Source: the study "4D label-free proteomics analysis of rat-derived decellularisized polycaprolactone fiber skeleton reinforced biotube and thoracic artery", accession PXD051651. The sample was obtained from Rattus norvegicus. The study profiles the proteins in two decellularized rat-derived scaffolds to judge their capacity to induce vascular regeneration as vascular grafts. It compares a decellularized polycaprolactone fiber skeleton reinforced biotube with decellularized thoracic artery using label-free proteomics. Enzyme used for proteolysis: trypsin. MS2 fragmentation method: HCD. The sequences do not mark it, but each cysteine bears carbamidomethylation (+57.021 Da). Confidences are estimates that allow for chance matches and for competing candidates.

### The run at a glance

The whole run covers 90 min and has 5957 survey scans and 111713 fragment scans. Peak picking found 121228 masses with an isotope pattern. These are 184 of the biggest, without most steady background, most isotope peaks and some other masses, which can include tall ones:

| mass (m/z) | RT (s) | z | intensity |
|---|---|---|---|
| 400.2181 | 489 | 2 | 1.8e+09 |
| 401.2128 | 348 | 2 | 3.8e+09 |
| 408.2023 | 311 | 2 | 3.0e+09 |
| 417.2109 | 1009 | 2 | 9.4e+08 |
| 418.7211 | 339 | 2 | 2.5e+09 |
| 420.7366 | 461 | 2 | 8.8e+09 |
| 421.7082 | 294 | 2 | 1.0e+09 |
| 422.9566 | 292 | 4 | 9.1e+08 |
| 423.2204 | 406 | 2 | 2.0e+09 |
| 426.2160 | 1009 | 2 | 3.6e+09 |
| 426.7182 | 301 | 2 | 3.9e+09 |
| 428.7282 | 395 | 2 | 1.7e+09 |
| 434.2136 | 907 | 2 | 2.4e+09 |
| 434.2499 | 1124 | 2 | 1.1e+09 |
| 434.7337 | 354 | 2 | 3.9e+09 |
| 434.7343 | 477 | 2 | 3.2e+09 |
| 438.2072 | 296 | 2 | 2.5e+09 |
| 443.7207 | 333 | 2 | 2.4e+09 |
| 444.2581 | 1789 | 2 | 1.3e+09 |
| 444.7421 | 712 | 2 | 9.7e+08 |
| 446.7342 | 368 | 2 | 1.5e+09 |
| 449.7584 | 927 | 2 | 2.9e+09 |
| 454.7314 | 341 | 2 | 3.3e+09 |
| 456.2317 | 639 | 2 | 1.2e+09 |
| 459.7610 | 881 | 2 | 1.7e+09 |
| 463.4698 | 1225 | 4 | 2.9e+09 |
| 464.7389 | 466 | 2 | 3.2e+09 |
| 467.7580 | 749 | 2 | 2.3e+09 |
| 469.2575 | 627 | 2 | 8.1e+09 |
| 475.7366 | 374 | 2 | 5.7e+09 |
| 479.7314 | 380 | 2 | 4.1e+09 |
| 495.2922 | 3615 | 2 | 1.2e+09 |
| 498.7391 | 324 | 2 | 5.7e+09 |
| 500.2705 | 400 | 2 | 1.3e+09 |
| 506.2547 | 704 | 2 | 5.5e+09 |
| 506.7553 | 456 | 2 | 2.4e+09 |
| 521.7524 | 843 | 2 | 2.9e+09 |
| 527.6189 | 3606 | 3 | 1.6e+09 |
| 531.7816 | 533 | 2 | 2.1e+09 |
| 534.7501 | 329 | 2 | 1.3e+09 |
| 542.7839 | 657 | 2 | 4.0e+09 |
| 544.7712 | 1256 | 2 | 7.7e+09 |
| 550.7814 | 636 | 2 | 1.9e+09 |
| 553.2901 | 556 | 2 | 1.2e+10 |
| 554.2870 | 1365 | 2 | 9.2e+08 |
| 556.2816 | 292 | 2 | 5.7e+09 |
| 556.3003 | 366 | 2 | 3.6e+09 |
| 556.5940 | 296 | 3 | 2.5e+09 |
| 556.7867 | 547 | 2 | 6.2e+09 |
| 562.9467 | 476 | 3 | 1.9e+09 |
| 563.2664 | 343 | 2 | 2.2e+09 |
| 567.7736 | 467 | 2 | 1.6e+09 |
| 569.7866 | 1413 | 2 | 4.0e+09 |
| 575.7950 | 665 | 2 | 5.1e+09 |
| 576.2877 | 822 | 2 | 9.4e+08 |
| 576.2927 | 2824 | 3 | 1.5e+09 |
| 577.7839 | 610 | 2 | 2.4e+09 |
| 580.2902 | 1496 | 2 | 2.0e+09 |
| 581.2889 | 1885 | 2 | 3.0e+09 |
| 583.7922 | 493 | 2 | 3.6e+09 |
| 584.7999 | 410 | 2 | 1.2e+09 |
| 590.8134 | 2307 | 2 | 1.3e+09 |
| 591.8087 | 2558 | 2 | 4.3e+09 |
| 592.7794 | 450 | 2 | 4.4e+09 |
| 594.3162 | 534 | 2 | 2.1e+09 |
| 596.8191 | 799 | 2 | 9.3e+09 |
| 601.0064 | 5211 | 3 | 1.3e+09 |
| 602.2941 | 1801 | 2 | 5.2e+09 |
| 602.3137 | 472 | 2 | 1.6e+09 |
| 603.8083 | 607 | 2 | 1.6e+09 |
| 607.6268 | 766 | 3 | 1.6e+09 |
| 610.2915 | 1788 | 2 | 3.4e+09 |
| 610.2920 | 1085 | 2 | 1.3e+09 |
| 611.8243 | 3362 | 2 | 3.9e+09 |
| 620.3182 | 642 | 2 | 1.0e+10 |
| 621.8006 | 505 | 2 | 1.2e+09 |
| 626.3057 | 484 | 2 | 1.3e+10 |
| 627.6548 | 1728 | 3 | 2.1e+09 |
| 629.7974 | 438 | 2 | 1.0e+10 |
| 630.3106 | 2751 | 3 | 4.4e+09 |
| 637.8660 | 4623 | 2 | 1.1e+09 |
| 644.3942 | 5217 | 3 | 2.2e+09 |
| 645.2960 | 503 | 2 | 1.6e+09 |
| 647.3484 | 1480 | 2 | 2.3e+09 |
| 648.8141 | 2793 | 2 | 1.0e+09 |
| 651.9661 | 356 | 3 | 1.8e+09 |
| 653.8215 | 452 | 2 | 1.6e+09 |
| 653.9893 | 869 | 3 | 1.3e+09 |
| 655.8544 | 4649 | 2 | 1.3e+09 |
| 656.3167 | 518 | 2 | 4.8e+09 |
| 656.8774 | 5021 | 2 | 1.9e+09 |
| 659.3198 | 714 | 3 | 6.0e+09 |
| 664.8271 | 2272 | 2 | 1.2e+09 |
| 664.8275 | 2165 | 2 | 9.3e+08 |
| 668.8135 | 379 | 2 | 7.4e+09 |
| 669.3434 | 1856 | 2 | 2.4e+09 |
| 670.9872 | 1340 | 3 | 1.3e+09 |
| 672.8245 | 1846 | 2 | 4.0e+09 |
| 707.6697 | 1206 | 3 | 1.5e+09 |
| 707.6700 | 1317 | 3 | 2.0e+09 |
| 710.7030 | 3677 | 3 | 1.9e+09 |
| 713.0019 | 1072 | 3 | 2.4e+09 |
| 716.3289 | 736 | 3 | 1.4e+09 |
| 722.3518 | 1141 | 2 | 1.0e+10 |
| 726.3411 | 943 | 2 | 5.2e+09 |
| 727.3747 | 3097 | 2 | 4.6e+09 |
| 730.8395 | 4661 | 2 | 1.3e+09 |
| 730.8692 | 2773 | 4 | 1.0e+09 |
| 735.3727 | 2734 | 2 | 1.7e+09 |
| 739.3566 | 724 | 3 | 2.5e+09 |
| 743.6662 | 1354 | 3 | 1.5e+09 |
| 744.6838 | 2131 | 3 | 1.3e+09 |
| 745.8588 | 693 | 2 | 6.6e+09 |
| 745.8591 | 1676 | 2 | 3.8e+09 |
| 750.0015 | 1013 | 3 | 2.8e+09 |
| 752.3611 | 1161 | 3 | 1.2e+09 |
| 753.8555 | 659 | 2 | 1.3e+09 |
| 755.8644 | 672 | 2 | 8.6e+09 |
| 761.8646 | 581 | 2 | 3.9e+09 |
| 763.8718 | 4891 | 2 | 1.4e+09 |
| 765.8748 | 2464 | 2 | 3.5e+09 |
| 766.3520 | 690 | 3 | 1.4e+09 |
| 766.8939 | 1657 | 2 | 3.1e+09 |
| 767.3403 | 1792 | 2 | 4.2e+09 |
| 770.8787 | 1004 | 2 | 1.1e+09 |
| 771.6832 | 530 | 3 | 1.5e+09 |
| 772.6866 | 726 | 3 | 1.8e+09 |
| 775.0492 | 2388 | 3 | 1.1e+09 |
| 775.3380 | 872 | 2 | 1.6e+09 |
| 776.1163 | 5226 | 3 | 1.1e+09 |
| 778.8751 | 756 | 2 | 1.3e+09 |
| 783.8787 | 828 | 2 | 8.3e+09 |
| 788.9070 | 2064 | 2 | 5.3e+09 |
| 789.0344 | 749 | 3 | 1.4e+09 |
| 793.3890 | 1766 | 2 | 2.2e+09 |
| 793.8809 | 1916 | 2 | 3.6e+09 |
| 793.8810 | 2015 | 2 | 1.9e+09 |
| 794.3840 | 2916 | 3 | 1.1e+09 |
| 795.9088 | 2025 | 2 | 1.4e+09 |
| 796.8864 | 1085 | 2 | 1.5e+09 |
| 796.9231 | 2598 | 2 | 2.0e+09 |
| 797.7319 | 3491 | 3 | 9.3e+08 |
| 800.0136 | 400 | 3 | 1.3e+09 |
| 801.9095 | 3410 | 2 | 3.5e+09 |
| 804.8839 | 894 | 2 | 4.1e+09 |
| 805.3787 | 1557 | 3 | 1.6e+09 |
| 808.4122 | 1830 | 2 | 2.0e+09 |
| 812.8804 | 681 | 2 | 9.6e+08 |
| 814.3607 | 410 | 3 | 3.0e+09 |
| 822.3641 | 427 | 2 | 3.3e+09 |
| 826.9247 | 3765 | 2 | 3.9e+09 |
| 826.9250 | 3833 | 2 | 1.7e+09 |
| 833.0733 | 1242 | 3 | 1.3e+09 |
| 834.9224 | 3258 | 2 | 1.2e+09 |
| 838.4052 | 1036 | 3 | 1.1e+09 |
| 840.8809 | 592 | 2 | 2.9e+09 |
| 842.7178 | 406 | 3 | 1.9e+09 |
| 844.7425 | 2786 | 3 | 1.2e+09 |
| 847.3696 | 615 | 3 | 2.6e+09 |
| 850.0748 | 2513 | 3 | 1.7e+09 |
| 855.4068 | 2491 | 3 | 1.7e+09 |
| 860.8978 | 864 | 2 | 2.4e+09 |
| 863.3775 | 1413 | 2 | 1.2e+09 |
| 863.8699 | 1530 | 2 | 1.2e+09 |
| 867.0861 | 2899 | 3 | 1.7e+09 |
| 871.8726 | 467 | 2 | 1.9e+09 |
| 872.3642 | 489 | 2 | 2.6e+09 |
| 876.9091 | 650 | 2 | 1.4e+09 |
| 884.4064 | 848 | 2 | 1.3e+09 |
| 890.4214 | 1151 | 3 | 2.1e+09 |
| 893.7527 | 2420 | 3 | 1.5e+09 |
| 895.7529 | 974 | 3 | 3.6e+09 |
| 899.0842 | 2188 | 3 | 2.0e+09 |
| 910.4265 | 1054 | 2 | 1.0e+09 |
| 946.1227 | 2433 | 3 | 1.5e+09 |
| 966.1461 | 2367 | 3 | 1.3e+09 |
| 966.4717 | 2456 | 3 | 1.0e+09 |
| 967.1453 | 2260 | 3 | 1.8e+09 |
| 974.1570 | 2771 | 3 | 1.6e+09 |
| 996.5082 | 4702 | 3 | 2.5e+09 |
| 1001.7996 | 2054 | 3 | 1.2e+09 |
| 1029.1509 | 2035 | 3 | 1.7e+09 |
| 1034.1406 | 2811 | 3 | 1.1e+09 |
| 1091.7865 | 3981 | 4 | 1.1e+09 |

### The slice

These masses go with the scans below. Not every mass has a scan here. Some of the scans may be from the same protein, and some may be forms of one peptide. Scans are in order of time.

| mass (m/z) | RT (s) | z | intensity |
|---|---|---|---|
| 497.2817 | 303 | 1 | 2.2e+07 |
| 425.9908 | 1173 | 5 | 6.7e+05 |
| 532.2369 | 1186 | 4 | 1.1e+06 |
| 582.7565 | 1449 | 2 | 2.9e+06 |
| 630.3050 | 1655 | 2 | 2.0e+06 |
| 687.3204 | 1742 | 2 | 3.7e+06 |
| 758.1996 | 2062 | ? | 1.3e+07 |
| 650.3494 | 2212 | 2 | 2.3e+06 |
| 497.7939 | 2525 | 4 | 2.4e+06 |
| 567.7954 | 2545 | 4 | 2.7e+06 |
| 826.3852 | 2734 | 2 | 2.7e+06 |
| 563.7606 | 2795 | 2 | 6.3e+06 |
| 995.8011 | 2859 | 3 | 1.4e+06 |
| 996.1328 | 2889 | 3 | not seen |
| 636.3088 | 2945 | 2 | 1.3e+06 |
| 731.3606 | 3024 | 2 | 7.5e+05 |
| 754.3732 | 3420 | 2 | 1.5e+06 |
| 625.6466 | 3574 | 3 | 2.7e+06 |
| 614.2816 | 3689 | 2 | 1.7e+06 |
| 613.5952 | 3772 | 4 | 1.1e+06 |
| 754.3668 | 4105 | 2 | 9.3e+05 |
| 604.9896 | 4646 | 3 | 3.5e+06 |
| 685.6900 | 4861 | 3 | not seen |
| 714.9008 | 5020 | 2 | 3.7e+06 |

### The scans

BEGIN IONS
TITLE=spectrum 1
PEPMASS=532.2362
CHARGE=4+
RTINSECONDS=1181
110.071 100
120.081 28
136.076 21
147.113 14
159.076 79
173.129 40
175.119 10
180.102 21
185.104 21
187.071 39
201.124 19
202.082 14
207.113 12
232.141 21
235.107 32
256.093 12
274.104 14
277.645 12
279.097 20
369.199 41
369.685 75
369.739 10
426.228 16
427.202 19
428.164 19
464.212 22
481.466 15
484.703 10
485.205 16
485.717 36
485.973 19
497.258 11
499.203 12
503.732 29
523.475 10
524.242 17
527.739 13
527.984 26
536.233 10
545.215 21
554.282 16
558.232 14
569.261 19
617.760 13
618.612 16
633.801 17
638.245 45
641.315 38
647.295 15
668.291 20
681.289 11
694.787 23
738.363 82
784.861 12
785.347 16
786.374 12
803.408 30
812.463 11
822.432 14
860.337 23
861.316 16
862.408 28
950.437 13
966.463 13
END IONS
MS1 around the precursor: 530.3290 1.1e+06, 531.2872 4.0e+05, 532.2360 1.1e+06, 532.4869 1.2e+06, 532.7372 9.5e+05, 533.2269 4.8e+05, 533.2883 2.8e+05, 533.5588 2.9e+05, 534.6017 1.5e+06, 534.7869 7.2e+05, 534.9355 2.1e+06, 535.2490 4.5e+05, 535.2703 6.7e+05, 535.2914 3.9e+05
Labelled peaks: [(175.119, "y1 +R"), (232.141, "y2 +G"), (369.199, "y3 +H"), (185.104, "y3++"), (497.258, "y4 +Q"), (554.282, "y5 +G"), (277.645, "y5++"), (641.315, "y6 +S"), (738.363, "y7 +P"), (369.685, "y7++"), (426.228, "y8++ +L"), (966.463, "y9 +D"), (633.801, "y11++ +HY"), (784.861, "y14++ +CAA"), (569.261, "y15+++ +H"), (647.295, "y17+++ +SF"), (187.071, "b2 +DA"), (274.104, "b3 +S"), (558.232, "b5 +FH"), (860.337, "b8 +CAA"), (499.203, "b9++ +H"), (638.245, "b11++ +YD"), (694.787, "b12++ +L"), (256.093, "b3-H2O"), (159.076, "a2"), (527.739, "parent-H2O++++"), (527.984, "parent-NH3++++"), (207.113, "internal SF-CO"), (235.107, "internal SF"), (279.097, "internal YD"), (110.071, "imm H"), (120.081, "imm F"), (136.076, "imm Y")]
Possible identities:
- DASFHCAAHYDLPSGQHGR - secure, 99%
Source protein: Basal cell adhesion molecule (Bcam, Q9ESS6)

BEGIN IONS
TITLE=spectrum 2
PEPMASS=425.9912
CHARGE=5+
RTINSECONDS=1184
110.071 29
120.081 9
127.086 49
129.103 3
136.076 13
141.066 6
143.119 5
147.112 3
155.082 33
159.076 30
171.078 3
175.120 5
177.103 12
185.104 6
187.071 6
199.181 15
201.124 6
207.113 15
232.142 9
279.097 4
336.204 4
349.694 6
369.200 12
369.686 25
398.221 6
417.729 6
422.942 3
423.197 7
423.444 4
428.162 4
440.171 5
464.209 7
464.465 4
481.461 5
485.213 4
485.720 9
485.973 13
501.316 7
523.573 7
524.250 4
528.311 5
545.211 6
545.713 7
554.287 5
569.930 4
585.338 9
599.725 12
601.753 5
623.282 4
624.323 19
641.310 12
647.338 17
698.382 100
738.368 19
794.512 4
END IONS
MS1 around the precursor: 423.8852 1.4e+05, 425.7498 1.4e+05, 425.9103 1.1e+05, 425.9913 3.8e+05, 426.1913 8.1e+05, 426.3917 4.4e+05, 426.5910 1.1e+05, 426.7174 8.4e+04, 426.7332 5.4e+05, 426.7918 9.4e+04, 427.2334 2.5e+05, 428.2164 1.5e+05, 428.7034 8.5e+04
Same neutral mass as scan 1, in a different charge state and at about the same time. The peaks in common include that scan's y1, y2, y3, y3++, y5, y6, y7 and y7++.
Labelled peaks: [(175.120, "y1 +R"), (232.142, "y2 +G"), (369.200, "y3 +H"), (185.104, "y3++"), (554.287, "y5 +GQ"), (641.310, "y6 +S"), (738.368, "y7 +P"), (369.686, "y7++"), (523.573, "y14+++"), (187.071, "b2 +DA"), (159.076, "a2"), (440.171, "internal HCAA"), (110.071, "imm H"), (120.081, "imm F"), (136.076, "imm Y")]
Possible identities:
- DASFHCAAHYDLPSGQHGR - probable, 90%
Source protein: Basal cell adhesion molecule (Bcam, Q9ESS6)

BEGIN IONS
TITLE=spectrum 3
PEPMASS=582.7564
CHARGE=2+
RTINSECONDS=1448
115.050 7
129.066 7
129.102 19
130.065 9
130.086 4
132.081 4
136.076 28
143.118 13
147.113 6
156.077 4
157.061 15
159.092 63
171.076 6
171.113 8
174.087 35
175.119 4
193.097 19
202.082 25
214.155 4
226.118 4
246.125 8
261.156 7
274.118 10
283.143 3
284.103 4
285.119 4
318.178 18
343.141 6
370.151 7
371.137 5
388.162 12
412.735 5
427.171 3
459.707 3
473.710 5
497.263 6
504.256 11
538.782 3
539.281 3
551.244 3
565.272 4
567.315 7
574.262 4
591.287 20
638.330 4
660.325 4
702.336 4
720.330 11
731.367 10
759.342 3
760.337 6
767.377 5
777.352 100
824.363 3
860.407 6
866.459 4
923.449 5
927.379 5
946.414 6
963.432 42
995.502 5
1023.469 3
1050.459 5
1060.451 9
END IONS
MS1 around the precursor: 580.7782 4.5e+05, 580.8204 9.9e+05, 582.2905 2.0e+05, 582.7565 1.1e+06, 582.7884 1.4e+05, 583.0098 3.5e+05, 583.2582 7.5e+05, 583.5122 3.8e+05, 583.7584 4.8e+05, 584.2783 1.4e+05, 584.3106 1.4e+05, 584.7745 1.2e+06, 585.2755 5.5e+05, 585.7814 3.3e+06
Labelled peaks: [(147.113, "y1 +K"), (261.156, "y2 +N"), (318.178, "y3 +G"), (504.256, "y4 +W"), (591.287, "y5 +S"), (720.330, "y6 +E"), (777.352, "y7 +G"), (963.432, "y8 +W"), (1050.459, "y9 +S"), (202.082, "b2 +NS"), (388.162, "b3 +W"), (129.102, "y1-H2O"), (130.086, "y1-NH3"), (574.262, "y5-NH3"), (759.342, "y7-H2O"), (946.414, "y8-NH3"), (473.710, "y8-NH3++"), (370.151, "b3-H2O"), (371.137, "b3-NH3"), (427.171, "b4-H2O"), (174.087, "a2"), (246.125, "internal SW-CO"), (274.118, "internal SW"), (159.092, "imm W")]
Possible identities:
- NSWGESWGNK - secure, 99%
Source protein: Cathepsin K (Ctsk, O35186)

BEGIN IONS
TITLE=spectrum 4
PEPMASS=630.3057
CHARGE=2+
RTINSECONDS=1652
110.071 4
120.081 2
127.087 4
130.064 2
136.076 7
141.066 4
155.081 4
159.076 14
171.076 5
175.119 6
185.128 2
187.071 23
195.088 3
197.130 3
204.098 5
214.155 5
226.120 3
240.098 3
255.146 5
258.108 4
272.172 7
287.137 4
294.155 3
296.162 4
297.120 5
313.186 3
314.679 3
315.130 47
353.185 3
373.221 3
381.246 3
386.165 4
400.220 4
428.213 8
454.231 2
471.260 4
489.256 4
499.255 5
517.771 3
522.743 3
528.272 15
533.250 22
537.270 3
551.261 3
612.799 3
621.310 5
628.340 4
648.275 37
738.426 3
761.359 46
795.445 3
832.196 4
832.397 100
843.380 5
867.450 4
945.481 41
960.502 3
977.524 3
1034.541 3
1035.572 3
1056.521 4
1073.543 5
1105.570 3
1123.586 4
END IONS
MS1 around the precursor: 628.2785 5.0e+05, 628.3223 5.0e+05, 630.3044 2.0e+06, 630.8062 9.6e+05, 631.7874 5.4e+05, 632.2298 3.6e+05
Labelled peaks: [(175.119, "y1 +R"), (272.172, "y2 +P"), (373.221, "y3 +T"), (533.250, "y4 +C"), (648.275, "y5 +D"), (761.359, "y6 +L"), (832.397, "y7 +A"), (945.481, "y8 +I"), (1073.543, "y9 +Q"), (537.270, "y9++"), (187.071, "b2 +GE"), (315.130, "b3 +Q"), (428.213, "b4 +I"), (499.255, "b5 +A"), (255.146, "y2-NH3"), (1056.521, "y9-NH3"), (528.272, "y9-H2O++"), (297.120, "b3-H2O"), (159.076, "a2"), (287.137, "a3"), (400.220, "a4"), (185.128, "internal IA"), (240.098, "internal EQ-H2O"), (258.108, "internal EQ"), (313.186, "internal QIA")]
Possible identities:
- GEQIALDCTPR - secure, 99%
Source protein: Basal cell adhesion molecule (Bcam, Q9ESS6)

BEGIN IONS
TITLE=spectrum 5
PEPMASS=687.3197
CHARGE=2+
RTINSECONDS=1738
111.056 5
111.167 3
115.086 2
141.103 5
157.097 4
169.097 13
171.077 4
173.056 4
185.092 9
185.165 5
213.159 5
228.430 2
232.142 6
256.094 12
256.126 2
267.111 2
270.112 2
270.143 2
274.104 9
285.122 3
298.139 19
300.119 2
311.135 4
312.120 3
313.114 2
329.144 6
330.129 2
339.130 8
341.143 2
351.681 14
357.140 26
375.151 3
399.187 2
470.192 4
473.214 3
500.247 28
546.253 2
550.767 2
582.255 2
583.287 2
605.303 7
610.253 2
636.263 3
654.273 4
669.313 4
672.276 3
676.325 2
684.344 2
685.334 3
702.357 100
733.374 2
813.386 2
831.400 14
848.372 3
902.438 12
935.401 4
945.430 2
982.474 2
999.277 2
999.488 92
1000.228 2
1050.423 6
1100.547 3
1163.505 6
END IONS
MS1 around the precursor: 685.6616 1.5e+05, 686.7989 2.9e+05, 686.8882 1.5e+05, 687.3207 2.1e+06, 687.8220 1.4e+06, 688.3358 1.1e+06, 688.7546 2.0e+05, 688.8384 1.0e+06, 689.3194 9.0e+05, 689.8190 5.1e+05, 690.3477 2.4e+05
Labelled peaks: [(232.142, "y2 +GR"), (605.303, "y5 +PFE"), (702.357, "y6 +P"), (351.681, "y6++"), (831.400, "y7 +E"), (902.438, "y8 +A"), (999.488, "y9 +P"), (500.247, "y9++"), (1100.547, "y10 +T"), (550.767, "y10++"), (173.056, "b2 +GD"), (274.104, "b3 +T"), (375.151, "b4 +T"), (672.276, "b7 +PAE"), (684.344, "y6-H2O"), (685.334, "y6-NH3"), (813.386, "y7-H2O"), (982.474, "y9-NH3"), (256.094, "b3-H2O"), (357.140, "b4-H2O"), (654.273, "b7-H2O"), (848.372, "b9-H2O"), (141.103, "internal PA-CO"), (169.097, "internal PA"), (270.143, "internal TPA"), (298.139, "internal PAE"), (399.187, "internal TPAE")]
Possible identities:
- GDTTPAEPPFEGR - secure, 99%
Source protein: Basal cell adhesion molecule (Bcam, Q9ESS6)

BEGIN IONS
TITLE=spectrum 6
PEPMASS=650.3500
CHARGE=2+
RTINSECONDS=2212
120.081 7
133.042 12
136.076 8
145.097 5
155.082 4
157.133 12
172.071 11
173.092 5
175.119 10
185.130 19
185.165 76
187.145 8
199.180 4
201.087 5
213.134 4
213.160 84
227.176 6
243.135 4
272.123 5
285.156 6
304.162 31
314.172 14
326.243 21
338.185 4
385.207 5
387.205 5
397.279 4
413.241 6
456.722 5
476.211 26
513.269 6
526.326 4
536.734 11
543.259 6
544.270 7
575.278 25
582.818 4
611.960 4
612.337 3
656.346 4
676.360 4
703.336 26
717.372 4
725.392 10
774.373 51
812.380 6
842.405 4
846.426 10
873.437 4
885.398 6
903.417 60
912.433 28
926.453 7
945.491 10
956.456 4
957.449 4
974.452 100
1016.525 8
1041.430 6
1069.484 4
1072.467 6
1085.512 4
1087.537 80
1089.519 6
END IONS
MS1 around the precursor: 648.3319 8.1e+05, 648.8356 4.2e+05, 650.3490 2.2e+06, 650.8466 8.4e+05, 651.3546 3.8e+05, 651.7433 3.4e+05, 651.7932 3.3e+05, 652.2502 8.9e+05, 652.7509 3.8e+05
Labelled peaks: [(175.119, "y1 +R"), (304.162, "y2 +E"), (476.211, "y4 +GD"), (575.278, "y5 +V"), (703.336, "y6 +Q"), (774.373, "y7 +A"), (903.417, "y8 +E"), (974.452, "y9 +A"), (1087.537, "y10 +I"), (544.270, "y10++"), (213.160, "b2 +LV"), (326.243, "b3 +I"), (397.279, "b4 +A"), (526.326, "b5 +E"), (885.398, "y8-H2O"), (185.165, "a2"), (157.133, "internal IA-CO"), (173.092, "internal AE-CO"), (185.130, "internal IA"), (201.087, "internal AE"), (272.123, "internal AEA"), (285.156, "internal QVG"), (314.172, "internal IAE"), (385.207, "internal IAEA"), (413.241, "internal VIAE")]
Possible identities:
- LVIAEAQVGDER - secure, 99%
Source protein: Basal cell adhesion molecule (Bcam, Q9ESS6)

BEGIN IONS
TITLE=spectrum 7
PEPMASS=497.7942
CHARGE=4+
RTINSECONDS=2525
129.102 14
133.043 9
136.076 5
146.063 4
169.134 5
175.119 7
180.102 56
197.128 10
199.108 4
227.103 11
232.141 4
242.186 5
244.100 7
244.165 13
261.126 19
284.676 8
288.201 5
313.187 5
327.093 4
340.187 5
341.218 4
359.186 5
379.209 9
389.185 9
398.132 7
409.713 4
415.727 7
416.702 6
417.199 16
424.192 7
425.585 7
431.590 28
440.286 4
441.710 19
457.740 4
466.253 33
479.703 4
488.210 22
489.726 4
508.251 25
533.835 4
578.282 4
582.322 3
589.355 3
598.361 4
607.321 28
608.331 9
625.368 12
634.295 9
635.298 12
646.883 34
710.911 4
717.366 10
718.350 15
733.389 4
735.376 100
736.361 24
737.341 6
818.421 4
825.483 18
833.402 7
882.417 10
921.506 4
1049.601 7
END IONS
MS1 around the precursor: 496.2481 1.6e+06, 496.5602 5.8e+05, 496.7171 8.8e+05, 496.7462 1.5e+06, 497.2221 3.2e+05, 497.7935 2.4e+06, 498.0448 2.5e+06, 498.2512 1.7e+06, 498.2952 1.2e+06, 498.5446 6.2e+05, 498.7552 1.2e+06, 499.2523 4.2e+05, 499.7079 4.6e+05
Labelled peaks: [(244.165, "y2 +PK"), (825.483, "y7"), (533.835, "y9++ +LK"), (598.361, "y10++ +E"), (646.883, "y11++ +P"), (431.590, "y11+++"), (710.911, "y13++ +GA"), (341.218, "b3 +QLV"), (440.286, "b4 +V"), (625.368, "b6 +QG"), (129.102, "y1-H2O"), (589.355, "y10-H2O++")]
Possible identities:
- QLVVQGAPELKPNEIKPK - secure, 99%
Source protein: Basal cell adhesion molecule (Bcam, Q9ESS6)

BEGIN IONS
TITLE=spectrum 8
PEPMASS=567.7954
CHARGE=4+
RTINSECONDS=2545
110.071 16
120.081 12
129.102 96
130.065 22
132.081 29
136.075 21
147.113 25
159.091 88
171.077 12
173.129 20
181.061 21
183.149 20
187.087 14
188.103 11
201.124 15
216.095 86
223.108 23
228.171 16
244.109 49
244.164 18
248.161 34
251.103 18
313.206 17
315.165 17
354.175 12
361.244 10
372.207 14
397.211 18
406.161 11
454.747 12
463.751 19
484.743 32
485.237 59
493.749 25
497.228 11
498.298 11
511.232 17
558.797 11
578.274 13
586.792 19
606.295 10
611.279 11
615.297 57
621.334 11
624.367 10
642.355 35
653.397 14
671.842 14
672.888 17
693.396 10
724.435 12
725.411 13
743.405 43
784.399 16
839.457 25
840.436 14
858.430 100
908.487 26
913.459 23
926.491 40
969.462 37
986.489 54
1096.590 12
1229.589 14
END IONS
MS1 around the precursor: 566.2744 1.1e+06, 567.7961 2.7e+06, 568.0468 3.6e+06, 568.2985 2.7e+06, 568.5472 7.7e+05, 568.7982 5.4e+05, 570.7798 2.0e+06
Labelled peaks: [(147.113, "y1 +K"), (248.161, "y2 +T"), (361.244, "y3 +I"), (498.298, "y4 +H"), (642.355, "y6 +GS"), (743.405, "y7 +T"), (372.207, "y7++"), (858.430, "y8 +D"), (986.489, "y9 +Q"), (493.749, "y9++"), (586.792, "y10++ +W"), (1229.589, "y11 +G"), (615.297, "y11++"), (671.842, "y12++ +L"), (913.459, "y17++"), (216.095, "b2 +SQ"), (315.165, "b3 +V"), (653.397, "b6 +KPI"), (724.435, "b7 +A"), (839.457, "b8 +D"), (926.491, "b9 +S"), (463.751, "b9++"), (1096.590, "b11 +LG"), (129.102, "y1-H2O"), (969.462, "y9-NH3"), (484.743, "y9-H2O++"), (485.237, "y9-NH3++"), (578.274, "y10-NH3++"), (606.295, "y11-H2O++"), (908.487, "b9-H2O"), (454.747, "b9-H2O++"), (188.103, "a2"), (173.129, "internal SL-CO"), (201.124, "internal SL"), (228.171, "internal VK"), (244.109, "internal GW"), (397.211, "internal PIAD"), (110.071, "imm H"), (159.091, "imm W")]
Possible identities:
- SQVKPIADSLGWQDTGSHITK - secure, 99%
Source protein: Glutamyl aminopeptidase (Enpep, P50123)

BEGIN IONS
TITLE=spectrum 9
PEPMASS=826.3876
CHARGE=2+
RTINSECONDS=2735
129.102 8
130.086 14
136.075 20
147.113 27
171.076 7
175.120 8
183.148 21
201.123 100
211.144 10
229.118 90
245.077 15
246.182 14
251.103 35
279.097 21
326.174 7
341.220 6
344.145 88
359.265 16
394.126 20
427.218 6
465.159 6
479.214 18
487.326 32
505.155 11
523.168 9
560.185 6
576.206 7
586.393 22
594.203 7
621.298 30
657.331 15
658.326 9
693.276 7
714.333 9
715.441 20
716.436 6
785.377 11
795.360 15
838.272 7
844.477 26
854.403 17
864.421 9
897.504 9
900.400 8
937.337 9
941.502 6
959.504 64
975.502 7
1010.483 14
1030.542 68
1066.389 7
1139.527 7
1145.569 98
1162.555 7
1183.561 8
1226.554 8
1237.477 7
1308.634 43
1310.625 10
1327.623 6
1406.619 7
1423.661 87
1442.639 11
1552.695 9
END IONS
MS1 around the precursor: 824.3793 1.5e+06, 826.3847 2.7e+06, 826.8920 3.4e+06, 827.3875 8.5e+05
Labelled peaks: [(147.113, "y1 +K"), (246.182, "y2 +V"), (359.265, "y3 +L"), (487.326, "y4 +Q"), (586.393, "y5 +V"), (715.441, "y6 +E"), (844.477, "y7 +E"), (959.504, "y8 +D"), (1030.542, "y9 +A"), (1145.569, "y10 +D"), (1308.634, "y11 +Y"), (1423.661, "y12 +D"), (1552.695, "y13 +E"), (229.118, "b2 +VE"), (344.145, "b3 +D"), (693.276, "b6 +YDA"), (937.337, "b8 +DE"), (1066.389, "b9 +E"), (129.102, "y1-H2O"), (130.086, "y1-NH3"), (941.502, "y8-H2O"), (201.123, "a2"), (245.077, "internal ED"), (251.103, "internal DY-CO"), (279.097, "internal DY"), (341.220, "internal VQL"), (394.126, "internal DYD"), (465.159, "internal DYDA"), (523.168, "internal EDYD"), (136.075, "imm Y")]
Possible identities:
- VEDYDADEEVQLVK - secure, 99%
Source protein: Basal cell adhesion molecule (Bcam, Q9ESS6)

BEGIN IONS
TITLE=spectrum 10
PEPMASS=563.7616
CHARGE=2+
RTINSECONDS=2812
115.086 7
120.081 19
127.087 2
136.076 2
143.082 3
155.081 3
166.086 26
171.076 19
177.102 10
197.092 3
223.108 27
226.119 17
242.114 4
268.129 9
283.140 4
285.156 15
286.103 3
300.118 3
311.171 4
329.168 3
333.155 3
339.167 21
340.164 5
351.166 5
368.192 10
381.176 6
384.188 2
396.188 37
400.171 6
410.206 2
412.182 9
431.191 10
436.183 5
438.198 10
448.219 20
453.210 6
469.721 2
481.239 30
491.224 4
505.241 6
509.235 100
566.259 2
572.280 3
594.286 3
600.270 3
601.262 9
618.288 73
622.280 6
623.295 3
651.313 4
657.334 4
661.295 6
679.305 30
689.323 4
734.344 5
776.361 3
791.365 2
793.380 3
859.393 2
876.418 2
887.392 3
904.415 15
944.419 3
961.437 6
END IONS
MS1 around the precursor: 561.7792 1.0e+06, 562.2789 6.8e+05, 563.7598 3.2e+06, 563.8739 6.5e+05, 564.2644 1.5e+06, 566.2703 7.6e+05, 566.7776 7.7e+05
Labelled peaks: -
Possible identities: unidentified

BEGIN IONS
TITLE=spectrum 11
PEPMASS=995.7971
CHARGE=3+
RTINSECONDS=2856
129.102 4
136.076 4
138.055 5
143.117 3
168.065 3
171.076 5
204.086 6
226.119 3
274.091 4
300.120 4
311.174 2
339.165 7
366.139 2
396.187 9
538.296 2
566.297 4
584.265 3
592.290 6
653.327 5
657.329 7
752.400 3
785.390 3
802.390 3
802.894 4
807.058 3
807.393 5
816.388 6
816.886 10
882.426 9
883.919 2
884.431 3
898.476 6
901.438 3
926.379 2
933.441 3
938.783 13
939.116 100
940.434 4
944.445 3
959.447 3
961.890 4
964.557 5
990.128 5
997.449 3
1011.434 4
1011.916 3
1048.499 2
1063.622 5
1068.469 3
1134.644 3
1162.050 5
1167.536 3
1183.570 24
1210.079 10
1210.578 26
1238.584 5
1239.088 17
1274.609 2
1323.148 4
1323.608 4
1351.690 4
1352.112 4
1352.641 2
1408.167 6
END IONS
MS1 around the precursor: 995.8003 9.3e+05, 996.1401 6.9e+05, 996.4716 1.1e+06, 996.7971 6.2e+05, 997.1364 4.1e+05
Labelled peaks: [(653.327, "y6"), (752.400, "y7 +V"), (964.557, "y9 +LV"), (1063.622, "y10 +V"), (1134.644, "y11 +A"), (926.379, "b15++"), (961.890, "b16++ +A"), (1011.434, "b17++ +V"), (129.102, "a2"), (990.128, "parent-NH3+++"), (136.076, "imm Y")]
Possible identities:
- GVYYDENCDRDNVNHAVLVVGYGTQK - uncertain, 60%
Source protein: Cathepsin K (Ctsk, O35186), if the peptide is right

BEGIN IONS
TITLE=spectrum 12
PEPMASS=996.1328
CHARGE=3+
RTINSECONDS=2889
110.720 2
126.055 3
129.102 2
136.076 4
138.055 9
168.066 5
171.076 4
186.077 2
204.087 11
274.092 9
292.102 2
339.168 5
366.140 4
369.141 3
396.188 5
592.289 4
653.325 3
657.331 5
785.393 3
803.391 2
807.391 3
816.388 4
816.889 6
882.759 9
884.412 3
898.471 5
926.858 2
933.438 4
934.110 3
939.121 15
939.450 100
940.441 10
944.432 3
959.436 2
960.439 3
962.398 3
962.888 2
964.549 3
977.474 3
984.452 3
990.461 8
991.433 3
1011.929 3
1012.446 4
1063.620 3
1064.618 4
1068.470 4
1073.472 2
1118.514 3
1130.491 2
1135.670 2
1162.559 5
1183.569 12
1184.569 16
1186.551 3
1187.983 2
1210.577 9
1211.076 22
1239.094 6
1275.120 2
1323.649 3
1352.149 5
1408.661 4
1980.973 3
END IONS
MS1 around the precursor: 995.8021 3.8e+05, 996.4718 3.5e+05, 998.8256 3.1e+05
Labelled peaks: [(653.325, "y6"), (964.549, "y9 +LVV"), (1063.620, "y10 +V"), (926.858, "b15++"), (962.398, "b16++ +A"), (1011.929, "b17++ +V"), (1068.470, "b18++ +L"), (1186.551, "y21-NH3++"), (129.102, "a2"), (990.461, "parent-NH3+++"), (136.076, "imm Y"), (1064.618, "y10 isotope")]
Possible identities:
- GVYYDENCDRDNVN[+0.9840]HAVLVVGYGTQK - outside chance, 20%
- GVYYDENCDRDN[+0.9840]VNHAVLVVGYGTQK - outside chance, 20%
- GVYYDEN[+0.9840]CDRDNVNHAVLVVGYGTQK - outside chance, 15%
Same sequence; the site is what is uncertain.
Source protein: Cathepsin K (Ctsk, O35186), if the peptide is right

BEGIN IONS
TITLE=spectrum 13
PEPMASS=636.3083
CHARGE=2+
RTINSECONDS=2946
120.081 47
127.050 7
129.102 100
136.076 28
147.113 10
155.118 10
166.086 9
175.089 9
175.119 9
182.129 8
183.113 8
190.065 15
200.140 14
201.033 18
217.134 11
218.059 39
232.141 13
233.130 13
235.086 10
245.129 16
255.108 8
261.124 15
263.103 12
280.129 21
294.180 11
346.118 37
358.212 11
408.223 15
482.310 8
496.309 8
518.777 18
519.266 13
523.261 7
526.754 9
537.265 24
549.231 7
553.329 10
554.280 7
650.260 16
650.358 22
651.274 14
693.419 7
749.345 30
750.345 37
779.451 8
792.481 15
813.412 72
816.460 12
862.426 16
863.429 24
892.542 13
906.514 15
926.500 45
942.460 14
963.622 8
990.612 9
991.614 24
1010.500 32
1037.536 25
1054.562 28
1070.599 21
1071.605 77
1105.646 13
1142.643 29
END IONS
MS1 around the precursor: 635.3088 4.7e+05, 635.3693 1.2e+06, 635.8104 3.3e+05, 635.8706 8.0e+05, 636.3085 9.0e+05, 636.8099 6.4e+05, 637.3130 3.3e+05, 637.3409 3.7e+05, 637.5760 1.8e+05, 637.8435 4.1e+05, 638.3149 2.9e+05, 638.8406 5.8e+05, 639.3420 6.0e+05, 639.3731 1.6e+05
Labelled peaks: [(147.113, "y1 +K"), (294.180, "y2 +F"), (408.223, "y3 +N"), (537.265, "y4 +E"), (650.358, "y5 +L"), (813.412, "y6 +Y"), (926.500, "y7 +I"), (1054.562, "y8 +Q"), (218.059, "b2 +GC"), (346.118, "b3 +Q"), (129.102, "y1-H2O"), (519.266, "y4-H2O"), (1037.536, "y8-NH3"), (518.777, "y8-H2O++"), (190.065, "a2"), (120.081, "imm F"), (136.076, "imm Y")]
Possible identities:
- GCQIYLENFK - secure, 99%
Source protein: Glutamyl aminopeptidase (Enpep, P50123)

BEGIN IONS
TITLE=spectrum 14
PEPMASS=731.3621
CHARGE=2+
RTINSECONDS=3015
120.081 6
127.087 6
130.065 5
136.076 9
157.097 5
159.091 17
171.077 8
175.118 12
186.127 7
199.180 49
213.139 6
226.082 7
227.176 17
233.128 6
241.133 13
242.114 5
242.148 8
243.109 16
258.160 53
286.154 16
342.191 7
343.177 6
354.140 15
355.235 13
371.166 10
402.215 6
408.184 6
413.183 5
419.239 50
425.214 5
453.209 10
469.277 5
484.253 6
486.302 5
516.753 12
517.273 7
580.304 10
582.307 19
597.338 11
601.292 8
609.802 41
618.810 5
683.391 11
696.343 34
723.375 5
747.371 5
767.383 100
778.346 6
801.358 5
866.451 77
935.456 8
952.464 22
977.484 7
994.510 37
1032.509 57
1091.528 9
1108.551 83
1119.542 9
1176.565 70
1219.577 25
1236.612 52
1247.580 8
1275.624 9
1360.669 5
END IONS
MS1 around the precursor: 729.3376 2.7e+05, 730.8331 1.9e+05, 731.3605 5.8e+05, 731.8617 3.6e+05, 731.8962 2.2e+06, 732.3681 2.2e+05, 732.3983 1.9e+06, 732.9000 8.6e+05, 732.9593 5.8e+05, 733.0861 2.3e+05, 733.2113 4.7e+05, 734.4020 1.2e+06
Labelled peaks: [(175.118, "y1 +R"), (747.371, "y6"), (935.456, "y8 +ST"), (1032.509, "y9 +P"), (516.753, "y9++"), (1119.542, "y10 +S"), (1176.565, "y11 +G"), (1275.624, "y12 +V"), (286.154, "b2 +WV"), (343.177, "b3 +G"), (258.160, "a2"), (242.114, "internal GSP"), (159.091, "imm W")]
Possible identities:
- WVGSPSTTEGWVR - secure, 99%
Source protein: Basal cell adhesion molecule (Bcam, Q9ESS6)

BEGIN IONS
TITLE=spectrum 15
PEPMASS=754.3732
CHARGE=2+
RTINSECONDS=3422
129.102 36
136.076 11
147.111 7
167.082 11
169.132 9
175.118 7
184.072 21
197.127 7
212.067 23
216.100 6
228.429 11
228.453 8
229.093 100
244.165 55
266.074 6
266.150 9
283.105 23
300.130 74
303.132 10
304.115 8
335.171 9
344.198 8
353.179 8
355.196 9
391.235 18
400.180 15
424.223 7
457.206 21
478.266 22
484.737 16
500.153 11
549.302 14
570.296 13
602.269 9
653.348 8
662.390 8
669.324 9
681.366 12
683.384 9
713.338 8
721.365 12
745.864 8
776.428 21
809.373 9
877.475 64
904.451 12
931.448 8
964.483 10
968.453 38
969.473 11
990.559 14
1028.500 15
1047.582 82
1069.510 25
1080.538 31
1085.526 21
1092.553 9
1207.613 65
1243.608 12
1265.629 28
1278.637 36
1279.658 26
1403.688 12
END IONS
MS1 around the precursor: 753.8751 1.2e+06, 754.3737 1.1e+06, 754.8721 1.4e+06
Labelled peaks: [(147.111, "y1 +K"), (244.165, "y2 +P"), (391.235, "y3 +F"), (478.266, "y4 +S"), (549.302, "y5 +A"), (662.390, "y6 +L"), (776.428, "y7 +N"), (877.475, "y8 +T"), (990.559, "y9 +I"), (1047.582, "y10 +G"), (1207.613, "y11 +C"), (1278.637, "y12 +A"), (229.093, "b2 +NN"), (300.130, "b3 +A"), (129.102, "y1-H2O"), (212.067, "b2-NH3"), (283.105, "b3-NH3"), (500.153, "b5-NH3")]
Possible identities:
- NNACGITNLASFPK via the M+1 peak - secure, 99%
Source protein: Cathepsin K (Ctsk, O35186)

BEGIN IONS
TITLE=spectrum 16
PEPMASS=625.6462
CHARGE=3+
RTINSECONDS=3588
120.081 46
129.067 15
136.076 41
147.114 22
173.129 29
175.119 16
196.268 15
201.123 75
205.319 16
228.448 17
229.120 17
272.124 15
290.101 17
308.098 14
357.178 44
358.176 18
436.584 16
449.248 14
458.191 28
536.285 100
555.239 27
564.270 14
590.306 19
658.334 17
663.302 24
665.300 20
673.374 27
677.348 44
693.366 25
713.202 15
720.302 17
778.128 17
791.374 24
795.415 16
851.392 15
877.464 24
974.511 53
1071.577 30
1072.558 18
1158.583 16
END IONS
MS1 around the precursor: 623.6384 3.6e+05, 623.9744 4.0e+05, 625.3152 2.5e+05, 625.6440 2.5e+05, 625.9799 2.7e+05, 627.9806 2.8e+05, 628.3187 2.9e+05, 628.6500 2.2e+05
Labelled peaks: [(147.114, "y1 +K"), (590.306, "y6"), (677.348, "y7 +S"), (877.464, "y9 +SL"), (974.511, "y10 +P"), (1071.577, "y11 +P"), (536.285, "y11++"), (1158.583, "y12 +S"), (229.120, "b2 +DI"), (357.178, "b3 +Q"), (201.123, "a2")]
Possible identities:
- DIQMTQSPPSLSASLGDK - secure, 99%
Source protein: Ig-like domain-containing protein (B2RZB2)

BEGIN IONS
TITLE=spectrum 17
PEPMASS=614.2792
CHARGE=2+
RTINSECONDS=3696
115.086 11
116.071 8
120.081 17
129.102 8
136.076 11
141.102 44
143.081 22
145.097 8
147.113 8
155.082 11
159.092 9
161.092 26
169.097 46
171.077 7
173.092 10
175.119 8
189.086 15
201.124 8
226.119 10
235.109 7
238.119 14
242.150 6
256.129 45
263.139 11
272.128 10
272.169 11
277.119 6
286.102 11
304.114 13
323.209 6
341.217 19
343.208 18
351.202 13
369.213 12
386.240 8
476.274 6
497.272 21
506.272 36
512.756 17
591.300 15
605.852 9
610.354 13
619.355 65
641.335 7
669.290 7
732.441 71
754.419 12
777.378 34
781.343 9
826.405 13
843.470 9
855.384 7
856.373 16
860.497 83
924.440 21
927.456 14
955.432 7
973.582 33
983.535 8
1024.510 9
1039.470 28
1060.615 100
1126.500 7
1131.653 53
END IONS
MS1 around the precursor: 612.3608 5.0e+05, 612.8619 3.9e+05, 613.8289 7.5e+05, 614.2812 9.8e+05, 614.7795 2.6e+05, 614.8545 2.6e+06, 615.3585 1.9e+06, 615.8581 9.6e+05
Labelled peaks: [(147.113, "y1 +K"), (476.274, "y4 +SLE"), (591.300, "y5 +D"), (777.378, "y6 +W"), (924.440, "y7 +F"), (1039.470, "y8 +D"), (1126.500, "y9 +S"), (189.086, "b2 +TS"), (304.114, "b3 +D"), (129.102, "y1-H2O"), (171.077, "b2-H2O"), (286.102, "b3-H2O"), (161.092, "a2"), (120.081, "imm F"), (159.092, "imm W")]
Possible identities:
- TSDFWDSLEK - secure, 99%
Source protein: Glutamyl aminopeptidase (Enpep, P50123)

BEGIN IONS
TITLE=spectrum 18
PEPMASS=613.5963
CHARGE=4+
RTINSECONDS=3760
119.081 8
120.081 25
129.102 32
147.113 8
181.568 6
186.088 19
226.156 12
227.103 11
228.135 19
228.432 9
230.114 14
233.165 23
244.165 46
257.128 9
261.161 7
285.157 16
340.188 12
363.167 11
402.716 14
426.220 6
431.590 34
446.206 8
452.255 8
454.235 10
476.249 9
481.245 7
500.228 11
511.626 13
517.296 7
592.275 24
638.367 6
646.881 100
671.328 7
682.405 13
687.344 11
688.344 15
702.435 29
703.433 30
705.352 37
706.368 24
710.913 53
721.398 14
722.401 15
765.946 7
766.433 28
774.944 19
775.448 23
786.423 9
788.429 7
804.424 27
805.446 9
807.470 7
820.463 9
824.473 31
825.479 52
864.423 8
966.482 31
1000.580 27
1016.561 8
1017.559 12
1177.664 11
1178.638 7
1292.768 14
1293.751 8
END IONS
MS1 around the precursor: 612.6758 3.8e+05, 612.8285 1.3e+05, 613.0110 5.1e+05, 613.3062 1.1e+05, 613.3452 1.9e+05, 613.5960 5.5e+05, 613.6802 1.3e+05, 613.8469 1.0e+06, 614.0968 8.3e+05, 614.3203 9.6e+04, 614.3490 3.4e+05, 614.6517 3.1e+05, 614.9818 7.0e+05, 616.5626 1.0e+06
Against scan 7, this peptide measures about 463.21 Da heavier. Recurring here: scan 7's y2, y7, y11++, y11+++ and y13++. Moved by the same mass: scan 7's b3 to 804.424 (b7 here).
Labelled peaks: [(147.113, "y1 +K"), (244.165, "y2 +P"), (825.479, "y7"), (1292.768, "y11"), (646.881, "y11++"), (431.590, "y11+++"), (682.405, "y12++ +A"), (710.913, "y13++ +G"), (774.944, "y14++ +Q"), (824.473, "y15++ +V"), (230.114, "b2 +TQ"), (592.275, "b5 +SFQ"), (705.352, "b6 +L"), (804.424, "b7 +V"), (129.102, "y1-H2O"), (226.156, "y2-H2O"), (807.470, "y7-H2O"), (638.367, "y11-NH3++"), (765.946, "y14-H2O++"), (766.433, "y14-NH3++"), (446.206, "b4-H2O"), (687.344, "b6-H2O"), (786.423, "b7-H2O"), (186.088, "internal QG"), (227.103, "internal PE"), (228.135, "internal VQ"), (285.157, "internal VQG"), (340.188, "internal PEL"), (363.167, "internal QSF"), (476.249, "internal SFQL"), (120.081, "imm F"), (775.448, "y14++ isotope")]
Possible identities:
- TQSFQLVVQGAPELKPNEIKPK - secure, 99%
Source protein: Basal cell adhesion molecule (Bcam, Q9ESS6)

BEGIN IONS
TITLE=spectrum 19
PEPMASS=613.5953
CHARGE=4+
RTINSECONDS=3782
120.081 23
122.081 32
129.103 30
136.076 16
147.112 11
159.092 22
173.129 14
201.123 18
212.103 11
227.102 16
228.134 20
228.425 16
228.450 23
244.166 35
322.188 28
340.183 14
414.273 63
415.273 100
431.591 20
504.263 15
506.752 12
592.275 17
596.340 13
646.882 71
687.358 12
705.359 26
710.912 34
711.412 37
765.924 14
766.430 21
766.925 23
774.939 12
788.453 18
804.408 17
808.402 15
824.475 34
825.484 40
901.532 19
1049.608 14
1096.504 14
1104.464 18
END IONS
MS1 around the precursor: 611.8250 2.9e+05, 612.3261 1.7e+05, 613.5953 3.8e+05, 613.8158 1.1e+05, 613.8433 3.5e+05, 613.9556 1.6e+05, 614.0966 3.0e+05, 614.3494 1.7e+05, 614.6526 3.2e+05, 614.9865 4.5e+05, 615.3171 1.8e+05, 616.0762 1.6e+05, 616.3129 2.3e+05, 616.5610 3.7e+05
The same precursor as scan 18 and at about the same time. Shared peaks include that scan's y1, y2, y7, y11++, y11+++, y13++, y14++ and y15++.
Labelled peaks: [(147.112, "y1 +K"), (244.166, "y2 +P"), (825.484, "y7"), (646.882, "y11++"), (431.591, "y11+++"), (710.912, "y13++ +GA"), (774.939, "y14++ +Q"), (824.475, "y15++ +V"), (592.275, "b5"), (705.359, "b6 +L"), (129.103, "y1-H2O"), (766.430, "y14-NH3++"), (212.103, "b2-H2O"), (227.102, "internal PE"), (228.134, "internal VQ"), (120.081, "imm F"), (711.412, "y13++ isotope"), (766.925, "y14-NH3++ isotope")]
Possible identities:
- TQSFQLVVQGAPELKPNEIKPK - probable, 90%
Source protein: Basal cell adhesion molecule (Bcam, Q9ESS6)

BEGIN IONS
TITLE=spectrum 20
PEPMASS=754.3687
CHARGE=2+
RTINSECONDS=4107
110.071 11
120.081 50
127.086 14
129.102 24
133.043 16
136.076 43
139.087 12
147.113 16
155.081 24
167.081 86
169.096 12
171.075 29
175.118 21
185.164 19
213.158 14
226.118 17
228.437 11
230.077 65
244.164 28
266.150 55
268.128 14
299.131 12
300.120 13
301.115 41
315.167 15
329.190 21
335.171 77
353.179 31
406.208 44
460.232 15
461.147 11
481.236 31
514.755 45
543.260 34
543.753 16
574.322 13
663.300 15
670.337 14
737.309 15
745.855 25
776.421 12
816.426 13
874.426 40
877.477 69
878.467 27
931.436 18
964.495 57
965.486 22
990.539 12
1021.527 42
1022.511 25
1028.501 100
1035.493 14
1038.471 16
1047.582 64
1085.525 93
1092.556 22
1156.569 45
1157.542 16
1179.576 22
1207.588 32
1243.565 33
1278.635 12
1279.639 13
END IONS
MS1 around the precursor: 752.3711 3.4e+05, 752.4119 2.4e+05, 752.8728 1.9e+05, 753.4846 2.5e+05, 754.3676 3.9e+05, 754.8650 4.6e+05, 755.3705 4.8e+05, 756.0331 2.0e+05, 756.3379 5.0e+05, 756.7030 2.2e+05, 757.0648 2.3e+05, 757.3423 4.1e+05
Labelled peaks: [(147.113, "y1 +K"), (244.164, "y2 +P"), (776.421, "y7"), (877.477, "y8 +T"), (1047.582, "y10 +GI"), (1278.635, "y12 +AC"), (230.077, "b2 +N[+0.9840]N"), (301.115, "b3 +A"), (461.147, "b4 +C"), (129.102, "y1-H2O"), (745.855, "parent-NH3++"), (120.081, "imm F"), (133.043, "imm C(cam)"), (1279.639, "y12 isotope")]
Possible identities:
- N[+0.9840]NACGITNLASFPK - uncertain, 45%
- NN[+0.9840]ACGITNLASFPK - uncertain, 45%
Same sequence; the site is what is uncertain.
Source protein: Cathepsin K (Ctsk, O35186)

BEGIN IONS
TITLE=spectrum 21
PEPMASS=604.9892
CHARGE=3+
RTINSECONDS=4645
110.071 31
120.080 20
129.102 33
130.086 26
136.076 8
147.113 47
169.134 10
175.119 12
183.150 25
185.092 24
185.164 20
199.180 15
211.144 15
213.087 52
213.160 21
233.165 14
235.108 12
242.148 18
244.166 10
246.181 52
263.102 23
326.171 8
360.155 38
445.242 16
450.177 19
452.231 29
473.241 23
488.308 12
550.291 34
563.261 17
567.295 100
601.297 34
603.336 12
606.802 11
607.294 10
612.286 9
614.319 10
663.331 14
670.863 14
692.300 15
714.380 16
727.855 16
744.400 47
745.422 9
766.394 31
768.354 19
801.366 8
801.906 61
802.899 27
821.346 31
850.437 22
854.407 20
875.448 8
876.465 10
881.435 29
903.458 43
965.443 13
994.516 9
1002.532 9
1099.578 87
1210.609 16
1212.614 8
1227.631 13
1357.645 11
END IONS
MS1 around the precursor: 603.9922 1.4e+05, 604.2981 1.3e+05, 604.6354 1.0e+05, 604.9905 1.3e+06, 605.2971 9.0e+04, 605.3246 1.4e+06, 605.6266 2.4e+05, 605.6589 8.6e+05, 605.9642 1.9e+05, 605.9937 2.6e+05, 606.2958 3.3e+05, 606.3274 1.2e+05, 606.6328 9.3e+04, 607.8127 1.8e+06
Labelled peaks: [(147.113, "y1 +K"), (246.181, "y2 +V"), (488.308, "y4 +LE"), (603.336, "y5 +D"), (766.394, "y6 +Y"), (903.458, "y7 +H"), (452.231, "y7++"), (1002.532, "y8 +V"), (1099.578, "y9 +P"), (550.291, "y9++"), (1227.631, "y10 +Q"), (614.319, "y10++"), (670.863, "y11++ +I"), (744.400, "y12++ +F"), (801.906, "y13++ +D"), (850.437, "y14++ +P"), (567.295, "y14+++"), (211.144, "b2 +LP"), (326.171, "b3 +D"), (473.241, "b4 +F"), (714.380, "b6 +IQ"), (1210.609, "b10"), (663.331, "b11++ +D"), (129.102, "y1-H2O"), (130.086, "y1-NH3"), (183.150, "a2"), (445.242, "a4"), (185.092, "internal PD-CO"), (213.087, "internal PD"), (235.108, "internal DF-CO"), (242.148, "internal IQ"), (263.102, "internal DF"), (360.155, "internal PDF"), (601.297, "internal PDFIQ"), (110.071, "imm H"), (120.080, "imm F"), (136.076, "imm Y")]
Possible identities:
- LPDFIQPVHYDLEVK - secure, 99%
Source protein: Glutamyl aminopeptidase (Enpep, P50123)

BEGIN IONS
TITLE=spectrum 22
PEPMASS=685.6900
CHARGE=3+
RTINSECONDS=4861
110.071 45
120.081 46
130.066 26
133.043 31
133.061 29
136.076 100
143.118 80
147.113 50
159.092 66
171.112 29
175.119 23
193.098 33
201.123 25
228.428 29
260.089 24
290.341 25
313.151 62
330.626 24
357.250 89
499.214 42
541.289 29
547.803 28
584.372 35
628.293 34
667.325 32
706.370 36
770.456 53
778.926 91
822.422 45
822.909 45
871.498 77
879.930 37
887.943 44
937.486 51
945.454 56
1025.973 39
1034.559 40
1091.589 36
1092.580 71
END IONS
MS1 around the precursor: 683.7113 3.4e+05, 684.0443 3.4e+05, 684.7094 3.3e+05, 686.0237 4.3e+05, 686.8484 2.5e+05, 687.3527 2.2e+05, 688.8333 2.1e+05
Labelled peaks: [(147.113, "y1 +K"), (357.250, "y3 +PI"), (584.372, "y5 +NI"), (770.456, "y6 +W"), (871.498, "y7 +T"), (1034.559, "y8 +Y"), (1091.589, "y9 +G"), (778.926, "y14++"), (499.214, "b5"), (313.151, "internal PSQ"), (136.076, "imm Y"), (159.092, "imm W")]
Possible identities:
- ADPSQPPSALGYTWNIPIK - probable, 90%
Source protein: Glutamyl aminopeptidase (Enpep, P50123)

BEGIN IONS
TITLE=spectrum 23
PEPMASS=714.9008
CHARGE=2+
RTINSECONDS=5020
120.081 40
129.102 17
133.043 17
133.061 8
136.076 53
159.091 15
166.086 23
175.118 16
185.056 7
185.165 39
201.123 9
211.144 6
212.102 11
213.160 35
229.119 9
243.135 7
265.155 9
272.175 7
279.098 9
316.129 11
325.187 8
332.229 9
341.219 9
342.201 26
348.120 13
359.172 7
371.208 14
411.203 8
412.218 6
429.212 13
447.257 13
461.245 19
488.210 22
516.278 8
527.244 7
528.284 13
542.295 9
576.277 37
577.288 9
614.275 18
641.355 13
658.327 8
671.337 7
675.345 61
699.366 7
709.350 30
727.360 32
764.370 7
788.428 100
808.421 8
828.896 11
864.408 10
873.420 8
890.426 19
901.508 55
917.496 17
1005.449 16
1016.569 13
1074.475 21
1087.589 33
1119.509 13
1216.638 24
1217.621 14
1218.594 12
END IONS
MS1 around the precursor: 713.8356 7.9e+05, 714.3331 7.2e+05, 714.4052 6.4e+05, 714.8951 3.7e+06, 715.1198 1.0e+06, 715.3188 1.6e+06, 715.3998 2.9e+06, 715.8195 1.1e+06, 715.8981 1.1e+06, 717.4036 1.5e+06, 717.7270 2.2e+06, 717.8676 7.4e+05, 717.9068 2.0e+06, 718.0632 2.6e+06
Labelled peaks: [(175.118, "y1 +R"), (461.245, "y5"), (576.277, "y6 +D"), (675.345, "y7 +V"), (788.428, "y8 +L"), (901.508, "y9 +L"), (1087.589, "y10 +W"), (1216.638, "y11 +E"), (213.160, "b2 +VL"), (342.201, "b3 +E"), (528.284, "b4 +W"), (641.355, "b5 +L"), (658.327, "y7-NH3"), (185.165, "a2"), (243.135, "internal LE"), (316.129, "internal EW"), (411.203, "internal LEW-H2O"), (429.212, "internal LEW"), (542.295, "internal LEWL"), (159.091, "imm W")]
Possible identities:
- VLEWLLVDASGAR - probable, 90%
Source protein: Basal cell adhesion molecule (Bcam, Q9ESS6)

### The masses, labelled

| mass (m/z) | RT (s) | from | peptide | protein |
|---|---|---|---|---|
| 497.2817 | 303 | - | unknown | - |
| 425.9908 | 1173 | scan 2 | DASFHCAAHYDLPSGQHGR | Bcam |
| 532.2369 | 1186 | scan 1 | DASFHCAAHYDLPSGQHGR | Bcam |
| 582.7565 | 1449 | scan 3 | NSWGESWGNK | Ctsk |
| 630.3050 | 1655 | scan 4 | GEQIALDCTPR | Bcam |
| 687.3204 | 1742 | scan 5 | GDTTPAEPPFEGR | Bcam |
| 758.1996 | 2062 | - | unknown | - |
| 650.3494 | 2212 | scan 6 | LVIAEAQVGDER | Bcam |
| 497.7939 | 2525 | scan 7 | QLVVQGAPELKPNEIKPK | Bcam |
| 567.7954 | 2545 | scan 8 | SQVKPIADSLGWQDTGSHITK | Enpep |
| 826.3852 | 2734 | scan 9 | VEDYDADEEVQLVK | Bcam |
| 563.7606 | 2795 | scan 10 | unknown | - |
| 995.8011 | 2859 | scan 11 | GVYYDENCDRDNVNHAVLVVGYGTQK (uncertain) | Ctsk, if the peptide is right |
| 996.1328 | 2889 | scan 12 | GVYYDENCDRDNVN[+0.9840]HAVLVVGYGTQK (only a guess) | Ctsk, if the peptide is right |
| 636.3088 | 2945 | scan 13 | GCQIYLENFK | Enpep |
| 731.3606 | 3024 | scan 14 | WVGSPSTTEGWVR | Bcam |
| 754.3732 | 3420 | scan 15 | NNACGITNLASFPK via the M+1 peak | Ctsk |
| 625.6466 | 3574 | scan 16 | DIQMTQSPPSLSASLGDK | Ig-like domain-containing protein (B2RZB2) |
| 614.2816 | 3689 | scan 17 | TSDFWDSLEK | Enpep |
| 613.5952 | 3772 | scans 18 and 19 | TQSFQLVVQGAPELKPNEIKPK | Bcam |
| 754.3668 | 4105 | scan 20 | N[+0.9840]NACGITNLASFPK (site uncertain) | Ctsk |
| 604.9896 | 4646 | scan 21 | LPDFIQPVHYDLEVK | Enpep |
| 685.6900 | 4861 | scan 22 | ADPSQPPSALGYTWNIPIK | Enpep |
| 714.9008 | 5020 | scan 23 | VLEWLLVDASGAR | Bcam |

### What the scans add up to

- Scans 1, 2, 4, 5, 6, 7, 9, 14, 18, 19 and 23: 9 peptides of Basal cell adhesion molecule (Bcam, Q9ESS6). These scans cover residues 40-50, 57-69, 104-115, 226-244, 264-276, 333-346, 432-453 and 484-496 of its 624 residues.
- Scans 3, 15 and 20: 2 peptides of Cathepsin K (Ctsk, O35186). These scans cover residues 296-305 and 315-328 of its 329 residues. Scans 11 and 12 may belong here too.
- Scans 8, 13, 17, 21 and 22: 5 peptides of Glutamyl aminopeptidase (Enpep, P50123). These scans cover residues 85-99, 493-502, 508-517, 558-576 and 713-733 of its 945 residues.